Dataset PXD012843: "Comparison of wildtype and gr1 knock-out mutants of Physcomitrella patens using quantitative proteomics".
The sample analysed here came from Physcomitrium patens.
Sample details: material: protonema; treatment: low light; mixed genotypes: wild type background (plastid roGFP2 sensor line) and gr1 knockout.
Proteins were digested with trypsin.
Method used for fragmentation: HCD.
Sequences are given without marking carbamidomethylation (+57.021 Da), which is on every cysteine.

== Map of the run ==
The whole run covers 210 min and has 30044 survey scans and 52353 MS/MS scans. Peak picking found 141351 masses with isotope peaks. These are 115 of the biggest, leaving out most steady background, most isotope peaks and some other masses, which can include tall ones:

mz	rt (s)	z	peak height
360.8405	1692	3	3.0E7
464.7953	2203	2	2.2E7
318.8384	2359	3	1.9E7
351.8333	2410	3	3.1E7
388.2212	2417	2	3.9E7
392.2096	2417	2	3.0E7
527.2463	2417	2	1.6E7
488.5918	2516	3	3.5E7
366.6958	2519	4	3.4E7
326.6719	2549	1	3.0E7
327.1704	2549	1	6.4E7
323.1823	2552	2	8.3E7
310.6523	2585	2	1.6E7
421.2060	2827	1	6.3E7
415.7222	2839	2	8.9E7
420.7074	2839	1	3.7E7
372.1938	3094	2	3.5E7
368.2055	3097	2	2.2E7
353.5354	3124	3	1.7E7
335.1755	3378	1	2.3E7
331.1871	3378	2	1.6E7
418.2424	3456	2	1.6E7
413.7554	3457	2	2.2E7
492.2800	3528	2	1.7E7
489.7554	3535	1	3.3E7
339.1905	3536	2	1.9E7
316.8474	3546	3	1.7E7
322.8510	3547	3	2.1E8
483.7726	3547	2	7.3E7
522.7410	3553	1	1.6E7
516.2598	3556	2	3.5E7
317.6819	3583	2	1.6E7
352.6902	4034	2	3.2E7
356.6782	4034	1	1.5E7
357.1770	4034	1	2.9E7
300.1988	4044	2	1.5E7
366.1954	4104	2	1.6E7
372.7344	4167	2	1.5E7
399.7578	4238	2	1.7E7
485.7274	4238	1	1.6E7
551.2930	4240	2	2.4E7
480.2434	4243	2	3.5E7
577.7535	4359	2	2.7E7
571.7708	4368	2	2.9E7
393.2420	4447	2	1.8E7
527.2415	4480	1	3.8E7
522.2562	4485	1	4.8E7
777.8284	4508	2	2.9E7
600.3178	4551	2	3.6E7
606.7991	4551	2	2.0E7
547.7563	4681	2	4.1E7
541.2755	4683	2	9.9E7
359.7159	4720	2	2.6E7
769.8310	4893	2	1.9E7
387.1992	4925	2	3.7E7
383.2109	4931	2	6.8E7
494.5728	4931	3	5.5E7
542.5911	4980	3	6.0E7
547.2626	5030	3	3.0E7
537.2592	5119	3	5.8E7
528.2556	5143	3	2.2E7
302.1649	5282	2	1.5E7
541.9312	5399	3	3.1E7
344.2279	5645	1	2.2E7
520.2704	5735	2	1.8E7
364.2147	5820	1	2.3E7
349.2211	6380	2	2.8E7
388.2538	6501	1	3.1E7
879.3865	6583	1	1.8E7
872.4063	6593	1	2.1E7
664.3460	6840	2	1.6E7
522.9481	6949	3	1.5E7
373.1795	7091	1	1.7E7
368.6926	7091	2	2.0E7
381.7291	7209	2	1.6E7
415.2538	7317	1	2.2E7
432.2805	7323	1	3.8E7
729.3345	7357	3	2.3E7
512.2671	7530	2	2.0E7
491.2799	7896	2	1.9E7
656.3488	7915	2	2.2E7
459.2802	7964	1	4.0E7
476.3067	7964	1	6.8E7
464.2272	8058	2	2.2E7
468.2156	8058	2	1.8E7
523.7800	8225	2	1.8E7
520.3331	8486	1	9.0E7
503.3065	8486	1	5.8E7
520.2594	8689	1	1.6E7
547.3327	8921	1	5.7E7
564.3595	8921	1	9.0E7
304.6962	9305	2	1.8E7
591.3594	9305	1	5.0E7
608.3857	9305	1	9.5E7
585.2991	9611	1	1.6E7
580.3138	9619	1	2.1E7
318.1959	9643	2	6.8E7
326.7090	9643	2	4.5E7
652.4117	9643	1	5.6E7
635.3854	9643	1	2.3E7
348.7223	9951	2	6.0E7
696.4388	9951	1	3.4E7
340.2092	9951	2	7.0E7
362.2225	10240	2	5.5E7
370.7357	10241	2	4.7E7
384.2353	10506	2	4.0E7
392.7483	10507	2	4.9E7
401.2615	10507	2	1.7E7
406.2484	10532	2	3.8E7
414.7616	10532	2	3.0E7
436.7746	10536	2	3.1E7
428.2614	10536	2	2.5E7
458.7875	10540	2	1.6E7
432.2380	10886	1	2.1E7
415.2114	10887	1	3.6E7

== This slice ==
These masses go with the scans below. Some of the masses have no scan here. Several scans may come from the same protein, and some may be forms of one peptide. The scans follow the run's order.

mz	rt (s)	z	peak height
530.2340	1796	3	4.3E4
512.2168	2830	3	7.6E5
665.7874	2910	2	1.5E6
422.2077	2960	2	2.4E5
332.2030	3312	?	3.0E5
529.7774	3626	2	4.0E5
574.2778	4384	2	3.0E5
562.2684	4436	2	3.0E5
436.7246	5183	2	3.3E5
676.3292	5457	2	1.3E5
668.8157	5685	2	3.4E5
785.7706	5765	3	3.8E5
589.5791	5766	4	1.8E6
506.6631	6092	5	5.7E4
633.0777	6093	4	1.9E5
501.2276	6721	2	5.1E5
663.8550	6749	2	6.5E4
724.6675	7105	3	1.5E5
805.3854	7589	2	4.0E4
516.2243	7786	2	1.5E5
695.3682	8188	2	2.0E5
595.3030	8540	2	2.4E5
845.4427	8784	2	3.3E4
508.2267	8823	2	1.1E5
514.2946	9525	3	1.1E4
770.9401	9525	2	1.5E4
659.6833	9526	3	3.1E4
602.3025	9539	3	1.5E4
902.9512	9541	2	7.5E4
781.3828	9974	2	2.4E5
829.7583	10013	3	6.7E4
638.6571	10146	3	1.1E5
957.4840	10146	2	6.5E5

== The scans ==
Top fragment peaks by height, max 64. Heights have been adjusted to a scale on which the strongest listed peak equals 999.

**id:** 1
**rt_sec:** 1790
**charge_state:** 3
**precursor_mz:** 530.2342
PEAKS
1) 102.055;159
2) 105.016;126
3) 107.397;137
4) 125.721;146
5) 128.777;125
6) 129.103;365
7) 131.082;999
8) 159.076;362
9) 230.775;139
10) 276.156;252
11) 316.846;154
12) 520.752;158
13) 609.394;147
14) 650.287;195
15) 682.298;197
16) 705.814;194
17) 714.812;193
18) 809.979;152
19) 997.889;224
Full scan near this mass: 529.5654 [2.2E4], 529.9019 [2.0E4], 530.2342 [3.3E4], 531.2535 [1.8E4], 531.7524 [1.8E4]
Ranked matches:
#1 SAETGDKTDAGYDEK picked at isotope +2, fairly high, 90%
Source protein: Uncharacterized protein (LOC112293625, A9SIC8)
Fragment assignments: 102.055 immonium E; 129.103 y1-18; 131.082 a2; 159.076 b2; 276.156 y2; 650.287 y12^2; 682.298 y6; 705.814 y13-18^2; 714.812 y13^2

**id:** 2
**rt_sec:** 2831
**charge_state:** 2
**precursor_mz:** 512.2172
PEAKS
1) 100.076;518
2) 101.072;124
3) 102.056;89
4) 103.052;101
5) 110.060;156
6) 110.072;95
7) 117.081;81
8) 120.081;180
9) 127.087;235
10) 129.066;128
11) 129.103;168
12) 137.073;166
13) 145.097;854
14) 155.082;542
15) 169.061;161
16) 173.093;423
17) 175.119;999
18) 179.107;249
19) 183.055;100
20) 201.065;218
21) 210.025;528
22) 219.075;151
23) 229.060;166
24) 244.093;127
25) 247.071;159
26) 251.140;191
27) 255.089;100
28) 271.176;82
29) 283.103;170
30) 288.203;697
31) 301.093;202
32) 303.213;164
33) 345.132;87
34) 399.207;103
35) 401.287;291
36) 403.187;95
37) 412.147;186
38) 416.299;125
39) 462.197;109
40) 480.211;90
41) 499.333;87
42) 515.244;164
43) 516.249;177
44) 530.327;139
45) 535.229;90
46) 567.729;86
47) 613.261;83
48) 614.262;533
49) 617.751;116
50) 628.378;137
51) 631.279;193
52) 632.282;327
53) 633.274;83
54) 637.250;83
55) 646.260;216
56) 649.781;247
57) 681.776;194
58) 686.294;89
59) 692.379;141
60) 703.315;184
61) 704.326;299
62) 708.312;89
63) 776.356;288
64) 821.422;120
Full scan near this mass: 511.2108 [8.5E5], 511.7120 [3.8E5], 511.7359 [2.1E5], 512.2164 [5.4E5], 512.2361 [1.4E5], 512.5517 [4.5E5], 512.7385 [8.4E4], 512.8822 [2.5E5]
Ranked matches: no peptide assigned

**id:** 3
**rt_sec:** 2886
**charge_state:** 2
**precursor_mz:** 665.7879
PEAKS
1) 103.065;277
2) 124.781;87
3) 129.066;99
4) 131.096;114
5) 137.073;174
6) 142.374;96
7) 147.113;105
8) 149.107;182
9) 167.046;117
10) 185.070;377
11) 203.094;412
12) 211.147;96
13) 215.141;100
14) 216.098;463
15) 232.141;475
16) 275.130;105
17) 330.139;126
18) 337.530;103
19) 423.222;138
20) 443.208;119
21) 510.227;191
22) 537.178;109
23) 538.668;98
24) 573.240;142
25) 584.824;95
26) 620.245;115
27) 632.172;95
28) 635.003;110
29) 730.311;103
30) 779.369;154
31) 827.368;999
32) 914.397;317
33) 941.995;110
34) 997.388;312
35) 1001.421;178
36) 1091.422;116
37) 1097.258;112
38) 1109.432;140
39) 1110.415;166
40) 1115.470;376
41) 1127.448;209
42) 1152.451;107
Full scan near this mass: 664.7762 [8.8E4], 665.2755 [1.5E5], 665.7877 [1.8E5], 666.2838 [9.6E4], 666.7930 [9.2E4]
Ranked matches:
#1 TNNSSPGYYDGR, high, 99%
Source protein: Ribulose bisphosphate carboxylase small subunit, chloroplastic (LOC112272763, A0A2K1IWV2)
Fragment assignments: 216.098 b2; 232.141 y2; 330.139 b3; 510.227 y4; 730.311 y6; 827.368 y7; 914.397 y8; 1001.421 y9; 1115.470 y10

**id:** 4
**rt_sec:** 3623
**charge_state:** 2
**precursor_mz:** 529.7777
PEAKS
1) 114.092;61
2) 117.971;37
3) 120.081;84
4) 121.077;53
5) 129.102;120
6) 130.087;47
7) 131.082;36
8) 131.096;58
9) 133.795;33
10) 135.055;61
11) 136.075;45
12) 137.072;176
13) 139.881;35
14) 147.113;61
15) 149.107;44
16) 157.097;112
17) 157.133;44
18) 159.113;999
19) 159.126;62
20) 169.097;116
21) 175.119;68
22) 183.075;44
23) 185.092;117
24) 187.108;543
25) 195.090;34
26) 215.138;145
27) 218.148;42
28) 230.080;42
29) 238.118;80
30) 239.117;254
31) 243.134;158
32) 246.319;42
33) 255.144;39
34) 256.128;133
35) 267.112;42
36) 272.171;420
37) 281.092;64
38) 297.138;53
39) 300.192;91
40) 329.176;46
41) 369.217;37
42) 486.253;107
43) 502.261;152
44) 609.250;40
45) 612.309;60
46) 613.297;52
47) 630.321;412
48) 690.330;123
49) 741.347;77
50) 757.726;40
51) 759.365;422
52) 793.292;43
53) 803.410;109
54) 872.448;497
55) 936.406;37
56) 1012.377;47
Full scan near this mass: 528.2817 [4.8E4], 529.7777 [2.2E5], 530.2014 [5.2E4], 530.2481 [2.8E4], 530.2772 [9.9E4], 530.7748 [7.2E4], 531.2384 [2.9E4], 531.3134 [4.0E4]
Ranked matches:
#1 SVLEQTEPR, high, 99%
Source protein: 2-hydroxyacyl-CoA lyase (LOC112279961, A9TV75)
Fragment assignments: 159.113 a2; 169.097 b2-18; 175.119 y1; 187.108 b2; 215.138 internal-LE-28; 243.134 internal-LE; 255.144 y2-17; 272.171 y2; 300.192 b3; 502.261 y4; 612.309 y5-18; 613.297 y5-17; 630.321 y5; 741.347 y6-18; 759.365 y6; 872.448 y7

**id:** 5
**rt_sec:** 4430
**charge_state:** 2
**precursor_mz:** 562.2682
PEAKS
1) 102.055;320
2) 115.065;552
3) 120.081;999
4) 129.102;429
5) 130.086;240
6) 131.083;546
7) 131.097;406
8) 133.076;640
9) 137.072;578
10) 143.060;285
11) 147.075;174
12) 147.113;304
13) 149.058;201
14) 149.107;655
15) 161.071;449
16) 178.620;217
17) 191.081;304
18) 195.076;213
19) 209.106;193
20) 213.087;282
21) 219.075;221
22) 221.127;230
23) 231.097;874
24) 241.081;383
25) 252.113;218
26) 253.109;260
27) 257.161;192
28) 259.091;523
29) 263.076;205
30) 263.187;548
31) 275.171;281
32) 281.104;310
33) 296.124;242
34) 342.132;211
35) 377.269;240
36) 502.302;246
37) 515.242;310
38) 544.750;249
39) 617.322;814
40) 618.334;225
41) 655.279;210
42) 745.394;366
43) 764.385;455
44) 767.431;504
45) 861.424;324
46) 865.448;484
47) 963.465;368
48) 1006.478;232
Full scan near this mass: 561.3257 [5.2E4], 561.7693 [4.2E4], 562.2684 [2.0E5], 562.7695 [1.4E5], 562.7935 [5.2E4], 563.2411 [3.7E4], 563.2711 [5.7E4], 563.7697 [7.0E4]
Ranked matches:
#1 EETFDNLQK, high, 99%
Source protein: Large ribosomal subunit protein uL13c (LOC112272952, A0A2K1ITU6)
Fragment assignments: 102.055 a1; 120.081 immonium F; 129.102 y1-18; 130.086 y1-17; 147.113 y1; 231.097 a2; 241.081 b2-18; 257.161 y2-18; 259.091 b2; 275.171 y2; 342.132 b3-18; 502.302 y4; 617.322 y5; 764.385 y6; 865.448 y7

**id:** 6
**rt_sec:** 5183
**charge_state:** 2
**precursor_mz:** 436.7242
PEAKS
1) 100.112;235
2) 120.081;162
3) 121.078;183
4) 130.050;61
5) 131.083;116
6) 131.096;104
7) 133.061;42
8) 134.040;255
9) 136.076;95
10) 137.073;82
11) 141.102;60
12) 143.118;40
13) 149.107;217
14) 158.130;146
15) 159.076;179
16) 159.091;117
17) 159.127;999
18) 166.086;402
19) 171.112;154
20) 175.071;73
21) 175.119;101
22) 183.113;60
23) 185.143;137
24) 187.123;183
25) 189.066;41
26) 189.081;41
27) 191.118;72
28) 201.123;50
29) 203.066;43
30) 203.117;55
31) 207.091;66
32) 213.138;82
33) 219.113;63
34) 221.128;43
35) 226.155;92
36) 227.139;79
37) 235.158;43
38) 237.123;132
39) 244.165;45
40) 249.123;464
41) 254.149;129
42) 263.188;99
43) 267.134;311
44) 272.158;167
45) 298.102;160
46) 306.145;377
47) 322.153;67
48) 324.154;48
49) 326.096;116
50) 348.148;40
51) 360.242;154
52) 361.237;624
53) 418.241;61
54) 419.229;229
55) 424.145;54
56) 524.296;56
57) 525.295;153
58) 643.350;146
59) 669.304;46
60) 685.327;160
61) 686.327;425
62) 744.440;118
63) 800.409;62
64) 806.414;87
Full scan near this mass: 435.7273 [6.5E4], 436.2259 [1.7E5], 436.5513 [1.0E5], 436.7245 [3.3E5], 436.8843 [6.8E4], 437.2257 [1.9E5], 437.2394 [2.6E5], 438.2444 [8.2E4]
Ranked matches: none found

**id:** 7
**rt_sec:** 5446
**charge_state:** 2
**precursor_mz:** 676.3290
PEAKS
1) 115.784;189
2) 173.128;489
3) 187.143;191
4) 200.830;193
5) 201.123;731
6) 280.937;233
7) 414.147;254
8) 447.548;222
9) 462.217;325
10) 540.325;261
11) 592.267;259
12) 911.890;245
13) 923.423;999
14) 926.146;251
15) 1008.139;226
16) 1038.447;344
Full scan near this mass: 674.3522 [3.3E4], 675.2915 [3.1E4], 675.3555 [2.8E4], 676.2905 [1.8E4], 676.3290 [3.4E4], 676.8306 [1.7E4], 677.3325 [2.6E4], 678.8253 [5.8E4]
Ranked matches:
#1 VTIDPYAGSESGR, fairly high, 90%
Source protein: 2-hydroxyacyl-CoA lyase (LOC112279961, A9TV75)
Fragment assignments: 173.128 a2; 201.123 b2; 462.217 y9^2; 592.267 y6; 923.423 y9; 1038.447 y10

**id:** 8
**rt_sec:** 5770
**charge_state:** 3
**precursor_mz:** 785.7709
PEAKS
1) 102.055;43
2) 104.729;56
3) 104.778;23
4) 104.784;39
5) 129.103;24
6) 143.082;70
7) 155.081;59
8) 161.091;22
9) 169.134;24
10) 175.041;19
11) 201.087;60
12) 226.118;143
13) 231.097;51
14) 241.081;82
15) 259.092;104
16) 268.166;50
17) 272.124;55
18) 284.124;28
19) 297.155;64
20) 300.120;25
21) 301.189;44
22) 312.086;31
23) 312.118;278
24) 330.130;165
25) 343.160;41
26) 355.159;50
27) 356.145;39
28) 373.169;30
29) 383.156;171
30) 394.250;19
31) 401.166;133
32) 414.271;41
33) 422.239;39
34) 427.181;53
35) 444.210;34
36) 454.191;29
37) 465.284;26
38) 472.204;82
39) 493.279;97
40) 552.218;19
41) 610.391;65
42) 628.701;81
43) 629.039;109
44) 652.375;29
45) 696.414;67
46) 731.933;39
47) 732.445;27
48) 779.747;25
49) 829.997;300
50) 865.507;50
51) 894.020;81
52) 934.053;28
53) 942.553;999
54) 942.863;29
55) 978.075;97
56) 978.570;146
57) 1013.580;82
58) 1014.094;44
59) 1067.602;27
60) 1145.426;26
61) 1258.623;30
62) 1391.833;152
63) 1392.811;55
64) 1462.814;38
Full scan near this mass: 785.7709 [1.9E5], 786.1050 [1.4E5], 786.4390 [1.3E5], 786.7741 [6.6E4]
Ranked matches:
#1 EEAAAPGAPVAPVKEEAKPVIGPK, high, 99%
Source protein: Uncharacterized protein (LOC112273668, A0A2K1ITG5)
Fragment assignments: 102.055 a1; 129.103 y1-18; 143.082 internal-AA; 155.081 internal-PG; 201.087 internal-EA; 226.118 internal-APG; 231.097 a2; 241.081 b2-18; 259.092 b2; 268.166 internal-APV; 272.124 internal-EAA; 297.155 internal-AAPG; 301.189 y3; 312.118 b3-18; 330.130 b3; 343.160 internal-EAAA; 373.169 a4; 383.156 b4-18; 401.166 b4; 414.271 y4; 422.239 internal-PGAPV; 444.210 a5; 454.191 b5-18; 472.204 b5; 493.279 internal-PGAPVA; 610.391 y6; 696.414 y13^2; 731.933 y14^2; 829.997 y16^2; 865.507 y17^2; 894.020 y18^2; 934.053 y19-17^2; 942.553 y19^2; 978.075 y20^2; 978.570 y20^2+i; 1013.580 y21^2; 1067.602 y10; 1391.833 y13

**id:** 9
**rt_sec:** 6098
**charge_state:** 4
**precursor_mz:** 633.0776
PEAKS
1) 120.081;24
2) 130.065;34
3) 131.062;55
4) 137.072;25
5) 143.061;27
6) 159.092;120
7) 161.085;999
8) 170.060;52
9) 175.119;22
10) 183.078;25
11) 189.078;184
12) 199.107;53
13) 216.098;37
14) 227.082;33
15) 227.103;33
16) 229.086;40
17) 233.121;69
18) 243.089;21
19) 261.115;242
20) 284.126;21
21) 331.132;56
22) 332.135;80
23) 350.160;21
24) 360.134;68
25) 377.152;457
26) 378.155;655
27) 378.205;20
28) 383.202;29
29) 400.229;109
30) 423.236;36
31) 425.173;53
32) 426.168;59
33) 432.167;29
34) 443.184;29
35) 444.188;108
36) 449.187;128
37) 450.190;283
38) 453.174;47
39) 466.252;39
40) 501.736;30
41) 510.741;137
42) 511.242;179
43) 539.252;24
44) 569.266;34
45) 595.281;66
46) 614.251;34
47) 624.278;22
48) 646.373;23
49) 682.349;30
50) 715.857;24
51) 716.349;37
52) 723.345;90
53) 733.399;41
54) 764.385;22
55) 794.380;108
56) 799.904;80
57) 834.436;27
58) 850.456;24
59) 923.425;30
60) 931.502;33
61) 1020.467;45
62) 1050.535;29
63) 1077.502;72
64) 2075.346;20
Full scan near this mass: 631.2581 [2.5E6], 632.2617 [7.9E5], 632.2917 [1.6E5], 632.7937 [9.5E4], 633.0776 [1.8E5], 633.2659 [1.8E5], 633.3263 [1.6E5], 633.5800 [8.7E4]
Ranked matches:
#1 RPAEDIVGPHKDDPAPTSFVPGAR, fairly high, 90%
Source protein: 2-hydroxyacyl-CoA lyase (LOC112279961, A9TV75)
Fragment assignments: 120.081 immonium F; 175.119 y1; 383.202 y4-17; 400.229 y4; 466.252 y9^2; 569.266 b5; 646.373 y6; 682.349 b6; 715.857 b13^2; 733.399 y7; 764.385 b14^2; 799.904 b15^2; 834.436 y8; 931.502 y9

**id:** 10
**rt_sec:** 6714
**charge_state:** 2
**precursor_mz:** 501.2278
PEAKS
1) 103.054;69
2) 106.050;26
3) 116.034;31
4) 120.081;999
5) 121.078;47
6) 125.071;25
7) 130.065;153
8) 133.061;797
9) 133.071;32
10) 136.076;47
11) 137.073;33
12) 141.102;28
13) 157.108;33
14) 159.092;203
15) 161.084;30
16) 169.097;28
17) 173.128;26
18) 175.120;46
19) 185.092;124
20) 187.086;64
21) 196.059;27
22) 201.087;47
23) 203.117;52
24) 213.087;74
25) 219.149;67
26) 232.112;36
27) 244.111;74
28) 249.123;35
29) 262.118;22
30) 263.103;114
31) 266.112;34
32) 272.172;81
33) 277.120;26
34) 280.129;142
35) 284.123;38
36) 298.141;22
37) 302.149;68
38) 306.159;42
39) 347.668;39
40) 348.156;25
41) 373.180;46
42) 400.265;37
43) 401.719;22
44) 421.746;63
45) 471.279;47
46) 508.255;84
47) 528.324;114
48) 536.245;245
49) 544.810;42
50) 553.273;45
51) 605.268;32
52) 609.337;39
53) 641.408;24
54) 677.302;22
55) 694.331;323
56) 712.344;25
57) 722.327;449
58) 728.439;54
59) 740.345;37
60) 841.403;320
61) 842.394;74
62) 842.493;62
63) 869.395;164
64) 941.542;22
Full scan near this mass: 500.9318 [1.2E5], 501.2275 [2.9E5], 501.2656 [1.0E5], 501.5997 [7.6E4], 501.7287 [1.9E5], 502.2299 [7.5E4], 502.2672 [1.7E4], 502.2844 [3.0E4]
Ranked matches:
#1 RESYWFN, fairly high, 85%
Source protein: Uncharacterized protein (LOC112273668, A0A2K1ITG5)
Fragment assignments: 116.034 y1-17; 120.081 immonium F; 133.061 y1; 136.076 immonium Y; 159.092 immonium W; 262.118 y2-18; 263.103 y2-17; 280.129 y2; 373.180 b3; 508.255 a4; 536.245 b4; 694.331 a5; 722.327 b5; 841.403 a6; 869.395 b6

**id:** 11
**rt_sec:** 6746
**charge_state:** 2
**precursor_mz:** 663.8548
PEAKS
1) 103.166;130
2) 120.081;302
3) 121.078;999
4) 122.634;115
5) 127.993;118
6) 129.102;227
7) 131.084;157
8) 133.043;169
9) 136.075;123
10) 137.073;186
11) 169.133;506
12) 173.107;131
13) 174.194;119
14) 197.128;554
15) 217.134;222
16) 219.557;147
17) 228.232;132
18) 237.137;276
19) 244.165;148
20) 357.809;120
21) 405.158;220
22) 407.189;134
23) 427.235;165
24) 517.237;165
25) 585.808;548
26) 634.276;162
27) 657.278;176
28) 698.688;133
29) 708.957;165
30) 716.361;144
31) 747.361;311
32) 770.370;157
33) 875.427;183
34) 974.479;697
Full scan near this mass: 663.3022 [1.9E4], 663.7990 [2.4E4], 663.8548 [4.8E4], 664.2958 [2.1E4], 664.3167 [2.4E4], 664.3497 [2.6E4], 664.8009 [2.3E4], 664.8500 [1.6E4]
Ranked matches:
#1 GVPVVQLDESAGR, fairly high, 90%
Source protein: Uncharacterized protein (LOC112283582, A0A7I4FAT0)
Fragment assignments: 129.102 a2; 585.808 y11^2; 634.276 y6; 747.361 y7; 875.427 y8; 974.479 y9

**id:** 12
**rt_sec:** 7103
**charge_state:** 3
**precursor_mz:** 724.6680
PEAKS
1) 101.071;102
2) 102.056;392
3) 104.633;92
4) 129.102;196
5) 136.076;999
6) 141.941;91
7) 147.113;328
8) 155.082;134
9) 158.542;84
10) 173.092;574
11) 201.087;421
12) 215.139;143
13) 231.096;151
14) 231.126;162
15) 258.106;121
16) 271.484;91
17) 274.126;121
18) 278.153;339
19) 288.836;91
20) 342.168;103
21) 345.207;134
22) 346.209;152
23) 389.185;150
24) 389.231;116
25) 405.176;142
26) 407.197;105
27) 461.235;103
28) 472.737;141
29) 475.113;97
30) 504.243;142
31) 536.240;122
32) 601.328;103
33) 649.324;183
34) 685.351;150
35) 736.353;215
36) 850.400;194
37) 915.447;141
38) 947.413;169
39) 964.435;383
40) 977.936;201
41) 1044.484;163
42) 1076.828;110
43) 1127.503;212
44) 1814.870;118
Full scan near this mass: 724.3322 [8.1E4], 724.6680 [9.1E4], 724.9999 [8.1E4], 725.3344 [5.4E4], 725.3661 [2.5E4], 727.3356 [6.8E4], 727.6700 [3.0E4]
Ranked matches:
#1 AEQDKLTEEYNNSLEEMK picked at isotope +1, high, 99%
Source protein: Uncharacterized protein (LOC112293625, A9SIC8)
Fragment assignments: 101.071 immonium Q; 102.056 immonium E; 129.102 y1-18; 136.076 immonium Y; 147.113 y1; 173.092 a2; 201.087 b2; 215.139 internal-LT; 231.096 internal-TE; 278.153 y2; 389.185 y3-18; 407.197 y3; 536.240 y4; 649.324 y5; 685.351 b6; 736.353 y6; 850.400 y7; 915.447 b8; 947.413 b16^2; 964.435 y8; 1044.484 b9; 1127.503 y9

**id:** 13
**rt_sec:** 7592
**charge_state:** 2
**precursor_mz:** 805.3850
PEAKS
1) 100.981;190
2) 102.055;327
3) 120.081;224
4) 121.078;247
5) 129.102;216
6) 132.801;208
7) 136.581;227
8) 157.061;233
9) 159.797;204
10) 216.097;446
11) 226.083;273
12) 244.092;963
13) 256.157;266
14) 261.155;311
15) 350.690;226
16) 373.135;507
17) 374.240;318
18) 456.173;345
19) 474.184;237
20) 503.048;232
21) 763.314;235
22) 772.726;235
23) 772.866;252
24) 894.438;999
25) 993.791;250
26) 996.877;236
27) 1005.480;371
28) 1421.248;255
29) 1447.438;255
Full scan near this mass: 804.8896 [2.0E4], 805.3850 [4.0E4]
Ranked matches:
#1 NEETLQPEMYLNK picked at isotope +1, high, 99%
Source protein: uracil phosphoribosyltransferase (LOC112286473, A0A2K1K4D0)
Fragment assignments: 102.055 immonium E; 129.102 y1-18; 216.097 a2; 226.083 b2-18; 244.092 b2; 261.155 y2; 373.135 b3; 374.240 y3; 456.173 b4-18; 474.184 b4; 894.438 y7

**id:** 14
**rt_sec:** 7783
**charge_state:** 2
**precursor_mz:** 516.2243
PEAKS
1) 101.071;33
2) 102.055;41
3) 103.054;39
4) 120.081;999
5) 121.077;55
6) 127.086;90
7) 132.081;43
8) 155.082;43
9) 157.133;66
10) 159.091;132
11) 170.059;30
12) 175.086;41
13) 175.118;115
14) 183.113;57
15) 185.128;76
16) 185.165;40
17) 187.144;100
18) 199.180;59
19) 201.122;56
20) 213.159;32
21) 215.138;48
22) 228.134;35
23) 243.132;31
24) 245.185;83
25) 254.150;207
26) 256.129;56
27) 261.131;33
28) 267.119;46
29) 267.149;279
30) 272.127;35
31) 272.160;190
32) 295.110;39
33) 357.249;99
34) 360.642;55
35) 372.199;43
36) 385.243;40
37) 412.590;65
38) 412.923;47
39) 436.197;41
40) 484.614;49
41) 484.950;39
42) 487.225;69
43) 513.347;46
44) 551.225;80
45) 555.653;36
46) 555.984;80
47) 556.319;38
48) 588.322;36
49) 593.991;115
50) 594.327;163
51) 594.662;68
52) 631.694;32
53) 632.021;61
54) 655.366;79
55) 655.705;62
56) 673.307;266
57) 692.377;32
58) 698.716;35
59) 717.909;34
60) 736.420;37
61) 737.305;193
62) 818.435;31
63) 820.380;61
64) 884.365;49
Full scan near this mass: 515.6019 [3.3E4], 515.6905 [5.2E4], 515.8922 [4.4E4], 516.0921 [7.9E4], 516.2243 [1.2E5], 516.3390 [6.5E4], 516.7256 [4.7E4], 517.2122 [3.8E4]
Ranked matches:
#1 FFWDNM[Oxidation]R, high, 99%
Source protein: Uncharacterized protein (LOC112293625, A9SIC8)
Fragment assignments: 120.081 immonium F; 159.091 immonium W; 175.118 y1; 267.149 a2; 360.642 y5-17^2; 372.199 y3-64; 436.197 y3; 487.225 y4-64; 551.225 y4; 673.307 y5-64; 737.305 y5; 884.365 y6

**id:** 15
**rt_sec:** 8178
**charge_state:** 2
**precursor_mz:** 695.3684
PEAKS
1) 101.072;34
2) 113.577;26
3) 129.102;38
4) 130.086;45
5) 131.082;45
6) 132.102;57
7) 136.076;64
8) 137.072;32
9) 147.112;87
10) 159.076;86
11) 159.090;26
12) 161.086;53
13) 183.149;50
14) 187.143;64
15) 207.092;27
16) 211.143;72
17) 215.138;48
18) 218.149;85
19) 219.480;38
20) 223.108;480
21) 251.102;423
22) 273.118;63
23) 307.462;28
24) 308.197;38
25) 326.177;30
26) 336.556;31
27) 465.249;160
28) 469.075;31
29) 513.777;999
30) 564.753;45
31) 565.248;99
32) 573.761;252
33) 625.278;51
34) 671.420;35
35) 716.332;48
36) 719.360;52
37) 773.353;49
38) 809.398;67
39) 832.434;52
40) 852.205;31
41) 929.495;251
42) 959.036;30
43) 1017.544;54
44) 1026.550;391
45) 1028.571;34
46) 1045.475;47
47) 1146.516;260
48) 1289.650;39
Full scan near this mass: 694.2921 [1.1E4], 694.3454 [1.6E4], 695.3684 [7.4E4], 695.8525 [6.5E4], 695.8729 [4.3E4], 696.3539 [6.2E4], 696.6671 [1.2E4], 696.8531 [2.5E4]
Ranked matches:
#1 SYLPPLSDDAIAK, high, 99%
Source protein: Ribulose bisphosphate carboxylase small subunit, chloroplastic (LOC112272763, A0A2K1IWV2)
Fragment assignments: 129.102 y1-18; 130.086 y1-17; 136.076 immonium Y; 147.112 y1; 183.149 internal-LP-28; 211.143 internal-LP; 218.149 y2; 223.108 a2; 251.102 b2; 308.197 internal-LPP; 465.249 y9^2; 513.777 y10^2; 625.278 internal-PPLSDD; 719.360 y7; 832.434 y8; 929.495 y9; 1026.550 y10

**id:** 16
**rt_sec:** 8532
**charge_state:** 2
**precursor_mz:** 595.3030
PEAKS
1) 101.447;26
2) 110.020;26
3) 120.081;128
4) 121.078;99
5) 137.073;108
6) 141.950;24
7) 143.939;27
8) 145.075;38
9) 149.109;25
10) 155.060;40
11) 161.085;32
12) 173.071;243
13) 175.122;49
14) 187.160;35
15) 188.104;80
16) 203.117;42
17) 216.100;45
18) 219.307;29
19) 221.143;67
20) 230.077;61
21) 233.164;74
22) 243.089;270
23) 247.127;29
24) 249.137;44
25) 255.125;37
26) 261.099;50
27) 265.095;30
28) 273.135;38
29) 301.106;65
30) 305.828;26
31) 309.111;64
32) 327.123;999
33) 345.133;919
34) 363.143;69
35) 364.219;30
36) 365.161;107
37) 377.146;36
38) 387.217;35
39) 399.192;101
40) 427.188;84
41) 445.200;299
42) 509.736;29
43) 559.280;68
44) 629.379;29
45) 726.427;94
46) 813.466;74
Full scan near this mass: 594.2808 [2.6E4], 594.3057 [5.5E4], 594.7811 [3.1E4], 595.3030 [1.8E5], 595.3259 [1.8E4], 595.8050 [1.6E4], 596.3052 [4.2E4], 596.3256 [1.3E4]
Ranked matches:
#1 NDFSPPPIFR, fairly high, 90%
Source protein: uracil phosphoribosyltransferase (LOC112286473, A0A2K1K4D0)
Fragment assignments: 120.081 immonium F; 175.122 y1; 230.077 b2; 377.146 b3; 629.379 y5; 726.427 y6; 813.466 y7

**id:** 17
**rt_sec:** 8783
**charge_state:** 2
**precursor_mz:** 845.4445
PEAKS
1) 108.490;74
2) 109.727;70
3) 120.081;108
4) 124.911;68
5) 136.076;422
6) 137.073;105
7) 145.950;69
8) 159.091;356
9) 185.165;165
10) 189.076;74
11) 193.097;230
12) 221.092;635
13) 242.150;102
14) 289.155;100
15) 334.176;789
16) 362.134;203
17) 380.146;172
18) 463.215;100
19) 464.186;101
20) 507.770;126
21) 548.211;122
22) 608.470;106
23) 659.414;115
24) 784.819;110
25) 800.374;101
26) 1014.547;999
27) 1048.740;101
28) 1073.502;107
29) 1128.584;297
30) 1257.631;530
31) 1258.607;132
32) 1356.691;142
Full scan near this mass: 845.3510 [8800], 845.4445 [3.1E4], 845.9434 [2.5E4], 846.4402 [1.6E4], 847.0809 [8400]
Ranked matches:
#1 GYLVENPEELQSALK, fairly high, 90%
Source protein: 2-hydroxyacyl-CoA lyase (LOC112279961, A9TV75)
Fragment assignments: 136.076 immonium Y; 193.097 a2; 221.092 b2; 242.150 internal-LQ; 334.176 b3; 507.770 y9^2; 659.414 y6; 1014.547 y9; 1128.584 y10; 1257.631 y11; 1356.691 y12

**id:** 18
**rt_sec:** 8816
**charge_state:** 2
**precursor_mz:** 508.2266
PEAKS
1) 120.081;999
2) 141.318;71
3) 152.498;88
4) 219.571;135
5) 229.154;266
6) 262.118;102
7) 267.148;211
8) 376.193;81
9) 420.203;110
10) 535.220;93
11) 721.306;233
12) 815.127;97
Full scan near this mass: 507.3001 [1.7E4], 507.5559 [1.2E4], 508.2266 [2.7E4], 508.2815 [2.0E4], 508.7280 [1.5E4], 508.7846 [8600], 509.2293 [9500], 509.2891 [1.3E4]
Relative to scan 14, the neutral mass is about 16.00 Da lighter. Shifted by that mass: that scan's y3 to 420.203, y4 to 535.220, y5 to 721.306.
Ranked matches:
#1 FFWDNMR, high, 98%
Source protein: Uncharacterized protein (LOC112293625, A9SIC8)
Fragment assignments: 120.081 immonium F; 267.148 a2; 420.203 y3; 535.220 y4; 721.306 y5

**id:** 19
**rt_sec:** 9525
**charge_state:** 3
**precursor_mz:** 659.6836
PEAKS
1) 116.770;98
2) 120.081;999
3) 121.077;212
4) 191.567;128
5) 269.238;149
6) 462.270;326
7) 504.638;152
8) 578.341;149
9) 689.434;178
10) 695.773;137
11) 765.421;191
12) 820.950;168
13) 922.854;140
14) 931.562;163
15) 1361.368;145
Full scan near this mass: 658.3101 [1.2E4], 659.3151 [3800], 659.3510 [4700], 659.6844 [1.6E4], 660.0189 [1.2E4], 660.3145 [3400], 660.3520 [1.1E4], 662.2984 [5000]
Ranked matches:
#1 GDFQELDQLEIVKPFAK, fairly high, 90%
Source protein: 2-hydroxyacyl-CoA lyase (LOC112279961, A9TV75)
Fragment assignments: 120.081 immonium F; 462.270 y4; 578.341 y10-17^2; 689.434 y6; 765.421 y13^2; 820.950 y14-17^2; 931.562 y8

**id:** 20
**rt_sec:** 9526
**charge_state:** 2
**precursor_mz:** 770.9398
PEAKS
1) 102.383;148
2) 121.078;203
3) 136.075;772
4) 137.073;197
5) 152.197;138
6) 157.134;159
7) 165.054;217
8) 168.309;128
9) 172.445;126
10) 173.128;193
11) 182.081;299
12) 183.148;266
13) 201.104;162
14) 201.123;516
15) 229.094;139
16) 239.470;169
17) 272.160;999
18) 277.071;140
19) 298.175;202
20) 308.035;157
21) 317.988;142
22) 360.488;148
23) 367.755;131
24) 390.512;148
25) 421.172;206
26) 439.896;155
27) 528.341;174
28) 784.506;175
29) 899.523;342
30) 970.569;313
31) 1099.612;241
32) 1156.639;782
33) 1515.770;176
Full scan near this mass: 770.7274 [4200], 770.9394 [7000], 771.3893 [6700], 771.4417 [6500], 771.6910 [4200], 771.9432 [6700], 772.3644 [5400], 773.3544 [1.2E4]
Ranked matches:
#1 SLAIGEADVALVVGAR, fairly high, 90%
Source protein: 2-hydroxyacyl-CoA lyase (LOC112279961, A9TV75)
Fragment assignments: 173.128 a2; 201.123 b2; 272.160 b3; 784.506 y8; 970.569 y10; 1099.612 y11; 1156.639 y12

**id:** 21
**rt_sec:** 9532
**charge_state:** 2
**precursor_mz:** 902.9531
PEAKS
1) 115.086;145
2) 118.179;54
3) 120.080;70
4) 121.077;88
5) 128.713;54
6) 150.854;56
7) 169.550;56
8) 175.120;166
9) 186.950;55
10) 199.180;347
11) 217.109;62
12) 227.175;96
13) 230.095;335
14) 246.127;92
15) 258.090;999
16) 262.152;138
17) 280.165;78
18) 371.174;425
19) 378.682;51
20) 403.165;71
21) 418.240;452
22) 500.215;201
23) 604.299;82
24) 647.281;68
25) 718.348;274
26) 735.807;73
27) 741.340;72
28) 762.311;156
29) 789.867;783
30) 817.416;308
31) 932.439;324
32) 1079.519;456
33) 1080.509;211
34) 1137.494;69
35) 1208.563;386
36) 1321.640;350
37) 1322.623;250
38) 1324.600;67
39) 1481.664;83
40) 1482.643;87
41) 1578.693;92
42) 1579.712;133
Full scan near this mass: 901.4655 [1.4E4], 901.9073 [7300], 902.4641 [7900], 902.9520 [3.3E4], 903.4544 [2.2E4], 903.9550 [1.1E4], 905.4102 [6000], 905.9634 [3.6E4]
Ranked matches:
#1 LIPCLEFDVNADGVSR, high, 99%
Source protein: Ribulose bisphosphate carboxylase small subunit, chloroplastic (LOC112272763, A0A2K1IWV2) (or a close relative)
Fragment assignments: 120.080 immonium F; 175.120 y1; 199.180 a2; 227.175 b2; 230.095 internal-PC-28; 258.090 internal-PC; 262.152 y2; 371.174 internal-IPC; 403.165 internal-CLE; 418.240 y4; 500.215 internal-PCLE; 604.299 y6; 647.281 internal-PCLEF; 718.348 y7; 741.340 y13^2; 762.311 internal-PCLEFD; 789.867 y14^2; 817.416 y8; 932.439 y9; 1079.519 y10; 1208.563 y11; 1321.640 y12; 1481.664 y13; 1578.693 y14

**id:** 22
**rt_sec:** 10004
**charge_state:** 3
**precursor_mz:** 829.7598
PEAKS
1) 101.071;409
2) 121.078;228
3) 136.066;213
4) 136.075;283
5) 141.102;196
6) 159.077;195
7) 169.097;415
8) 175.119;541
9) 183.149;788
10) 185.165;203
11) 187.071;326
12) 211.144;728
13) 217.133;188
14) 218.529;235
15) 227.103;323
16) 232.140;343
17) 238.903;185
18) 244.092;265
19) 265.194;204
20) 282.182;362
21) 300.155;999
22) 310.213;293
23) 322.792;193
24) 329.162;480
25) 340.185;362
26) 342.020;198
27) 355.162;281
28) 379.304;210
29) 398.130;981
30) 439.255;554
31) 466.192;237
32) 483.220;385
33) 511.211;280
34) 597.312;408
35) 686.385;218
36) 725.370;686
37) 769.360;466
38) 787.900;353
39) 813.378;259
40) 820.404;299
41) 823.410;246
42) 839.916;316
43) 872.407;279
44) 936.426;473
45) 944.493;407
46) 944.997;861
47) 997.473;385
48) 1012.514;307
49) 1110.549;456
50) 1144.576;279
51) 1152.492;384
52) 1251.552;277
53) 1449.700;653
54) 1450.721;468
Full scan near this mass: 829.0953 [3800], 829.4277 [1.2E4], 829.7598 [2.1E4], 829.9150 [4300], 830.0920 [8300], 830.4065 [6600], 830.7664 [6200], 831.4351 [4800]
Ranked matches:
#1 DAILSVGSPAPILVSEGANTM[Oxidation]DVGR picked at isotope +2, fairly high, 90%
Source protein: 2-hydroxyacyl-CoA lyase (LOC112279961, A9TV75)
Fragment assignments: 159.077 a2; 175.119 y1; 187.071 b2; 232.140 y2; 282.182 internal-API; 300.155 b3; 787.900 y15^2; 823.410 y16^2; 936.426 y9; 1152.492 y11; 1251.552 y12

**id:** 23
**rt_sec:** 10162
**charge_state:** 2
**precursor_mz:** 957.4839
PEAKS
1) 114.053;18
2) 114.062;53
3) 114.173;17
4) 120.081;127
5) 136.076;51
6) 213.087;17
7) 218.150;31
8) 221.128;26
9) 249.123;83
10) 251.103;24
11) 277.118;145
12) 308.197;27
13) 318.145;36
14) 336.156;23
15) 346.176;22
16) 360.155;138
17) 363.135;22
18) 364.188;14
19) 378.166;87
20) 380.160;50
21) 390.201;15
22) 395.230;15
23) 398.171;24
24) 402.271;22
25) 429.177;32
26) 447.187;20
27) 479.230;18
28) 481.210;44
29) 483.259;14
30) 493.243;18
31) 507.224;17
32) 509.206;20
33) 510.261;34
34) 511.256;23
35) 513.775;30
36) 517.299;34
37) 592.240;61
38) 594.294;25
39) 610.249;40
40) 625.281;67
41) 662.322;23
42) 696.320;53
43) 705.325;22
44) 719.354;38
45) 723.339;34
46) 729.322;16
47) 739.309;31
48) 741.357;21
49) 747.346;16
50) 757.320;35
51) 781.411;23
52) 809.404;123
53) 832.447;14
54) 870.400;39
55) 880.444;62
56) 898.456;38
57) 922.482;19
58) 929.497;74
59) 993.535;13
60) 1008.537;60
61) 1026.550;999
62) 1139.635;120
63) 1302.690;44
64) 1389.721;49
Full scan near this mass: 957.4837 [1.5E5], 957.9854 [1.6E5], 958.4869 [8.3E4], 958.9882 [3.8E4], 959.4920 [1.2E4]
Against scan 15, the neutral mass is about 524.23 Da heavier. Shared peaks include that scan's y2, y7, y8, y9, y10 and y10^2.
Ranked matches:
#1 FETFSYLPPLSDDAIAK, high, 99%
Source protein: Ribulose bisphosphate carboxylase small subunit, chloroplastic (LOC112272763, A0A2K1IWV2)
Fragment assignments: 120.081 immonium F; 136.076 immonium Y; 218.150 y2; 249.123 a2; 251.103 internal-SY; 277.118 b2; 308.197 internal-LPP; 318.145 internal-TFS-18; 336.156 internal-TFS; 346.176 internal-SYL-18; 360.155 b3-18; 364.188 internal-SYL; 378.166 b3; 380.160 internal-FSY-18; 395.230 internal-PPLS; 398.171 internal-FSY; 402.271 y4; 507.224 b4-18; 511.256 internal-FSYL; 513.775 y10^2; 517.299 y5; 625.281 internal-PPLSDD; 719.354 y7; 757.320 b6-18; 832.447 y8; 870.400 b7-18; 929.497 y9; 1008.537 y10-18; 1026.550 y10; 1139.635 y11; 1302.690 y12; 1389.721 y13

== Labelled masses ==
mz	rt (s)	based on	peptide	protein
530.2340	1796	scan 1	SAETGDKTDAGYDEK picked at isotope +2	Uncharacterized protein (A9SIC8)
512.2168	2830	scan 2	unknown	-
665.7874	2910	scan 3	TNNSSPGYYDGR	Ribulose bisphosphate carboxylase small subunit, chloroplastic (A0A2K1IWV2)
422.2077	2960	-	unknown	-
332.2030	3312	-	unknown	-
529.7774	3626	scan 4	SVLEQTEPR	2-hydroxyacyl-CoA lyase (A9TV75)
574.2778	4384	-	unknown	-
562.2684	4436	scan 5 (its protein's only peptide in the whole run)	EETFDNLQK	Large ribosomal subunit protein uL13c (A0A2K1ITU6) (rests on one peptide)
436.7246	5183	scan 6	unknown	-
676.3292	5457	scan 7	VTIDPYAGSESGR	2-hydroxyacyl-CoA lyase (A9TV75)
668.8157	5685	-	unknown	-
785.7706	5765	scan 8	EEAAAPGAPVAPVKEEAKPVIGPK	Uncharacterized protein (A0A2K1ITG5)
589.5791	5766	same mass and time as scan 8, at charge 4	EEAAAPGAPVAPVKEEAKPVIGPK	Uncharacterized protein (A0A2K1ITG5)
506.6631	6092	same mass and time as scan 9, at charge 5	RPAEDIVGPHKDDPAPTSFVPGAR	2-hydroxyacyl-CoA lyase (A9TV75)
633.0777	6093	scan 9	RPAEDIVGPHKDDPAPTSFVPGAR	2-hydroxyacyl-CoA lyase (A9TV75)
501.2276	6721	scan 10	RESYWFN	Uncharacterized protein (A0A2K1ITG5)
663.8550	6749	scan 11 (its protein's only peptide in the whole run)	GVPVVQLDESAGR	Uncharacterized protein (A0A7I4FAT0) (rests on one peptide)
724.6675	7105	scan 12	AEQDKLTEEYNNSLEEMK picked at isotope +1	Uncharacterized protein (A9SIC8)
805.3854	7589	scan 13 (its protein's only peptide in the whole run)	NEETLQPEMYLNK picked at isotope +1	uracil phosphoribosyltransferase (A0A2K1K4D0) (rests on one peptide)
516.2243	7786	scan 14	FFWDNM[Oxidation]R	Uncharacterized protein (A9SIC8)
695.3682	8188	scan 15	SYLPPLSDDAIAK	Ribulose bisphosphate carboxylase small subunit, chloroplastic (A0A2K1IWV2)
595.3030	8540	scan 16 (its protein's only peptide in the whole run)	NDFSPPPIFR	uracil phosphoribosyltransferase (A0A2K1K4D0) (rests on one peptide)
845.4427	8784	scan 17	GYLVENPEELQSALK	2-hydroxyacyl-CoA lyase (A9TV75)
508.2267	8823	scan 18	FFWDNMR	Uncharacterized protein (A9SIC8)
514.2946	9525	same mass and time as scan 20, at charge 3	SLAIGEADVALVVGAR	2-hydroxyacyl-CoA lyase (A9TV75)
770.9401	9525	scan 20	SLAIGEADVALVVGAR	2-hydroxyacyl-CoA lyase (A9TV75)
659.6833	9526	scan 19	GDFQELDQLEIVKPFAK	2-hydroxyacyl-CoA lyase (A9TV75)
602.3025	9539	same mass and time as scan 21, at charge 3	LIPCLEFDVNADGVSR	Ribulose bisphosphate carboxylase small subunit, chloroplastic (A0A2K1IWV2) (or a close relative)
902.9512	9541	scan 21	LIPCLEFDVNADGVSR	Ribulose bisphosphate carboxylase small subunit, chloroplastic (A0A2K1IWV2) (or a close relative)
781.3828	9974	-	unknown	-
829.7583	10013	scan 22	DAILSVGSPAPILVSEGANTM[Oxidation]DVGR picked at isotope +2	2-hydroxyacyl-CoA lyase (A9TV75)
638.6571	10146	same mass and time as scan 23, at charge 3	FETFSYLPPLSDDAIAK	Ribulose bisphosphate carboxylase small subunit, chloroplastic (A0A2K1IWV2)
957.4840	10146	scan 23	FETFSYLPPLSDDAIAK	Ribulose bisphosphate carboxylase small subunit, chloroplastic (A0A2K1IWV2)

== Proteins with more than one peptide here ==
- Scans 1, 12, 14 and 18: 3 peptides of Uncharacterized protein (LOC112293625, A9SIC8). These scans cover residues 199-216, 332-346 and 485-491 of its 625 residues.
- Scans 3, 15, 21 and 23: 4 peptides of Ribulose bisphosphate carboxylase small subunit, chloroplastic (LOC112272763, A0A2K1IWV2). These scans cover residues 116-132 and 142-169 of its 225 residues. 1 of the peptides could also come from a close relative.
- Scans 4, 7, 9, 17, 19, 20 and 22: 7 peptides of 2-hydroxyacyl-CoA lyase (LOC112279961, A9TV75). These scans cover residues 118-134, 276-291, 394-427, 499-522, 534-548 and 561-573 of its 578 residues.
- Scans 8 and 10: 2 peptides of Uncharacterized protein (LOC112273668, A0A2K1ITG5). These scans cover residues 110-133 and 143-149 of its 193 residues.
- Scans 13 and 16: 2 peptides of uracil phosphoribosyltransferase (LOC112286473, A0A2K1K4D0). These scans cover residues 104-113 and 190-202 of its 297 residues.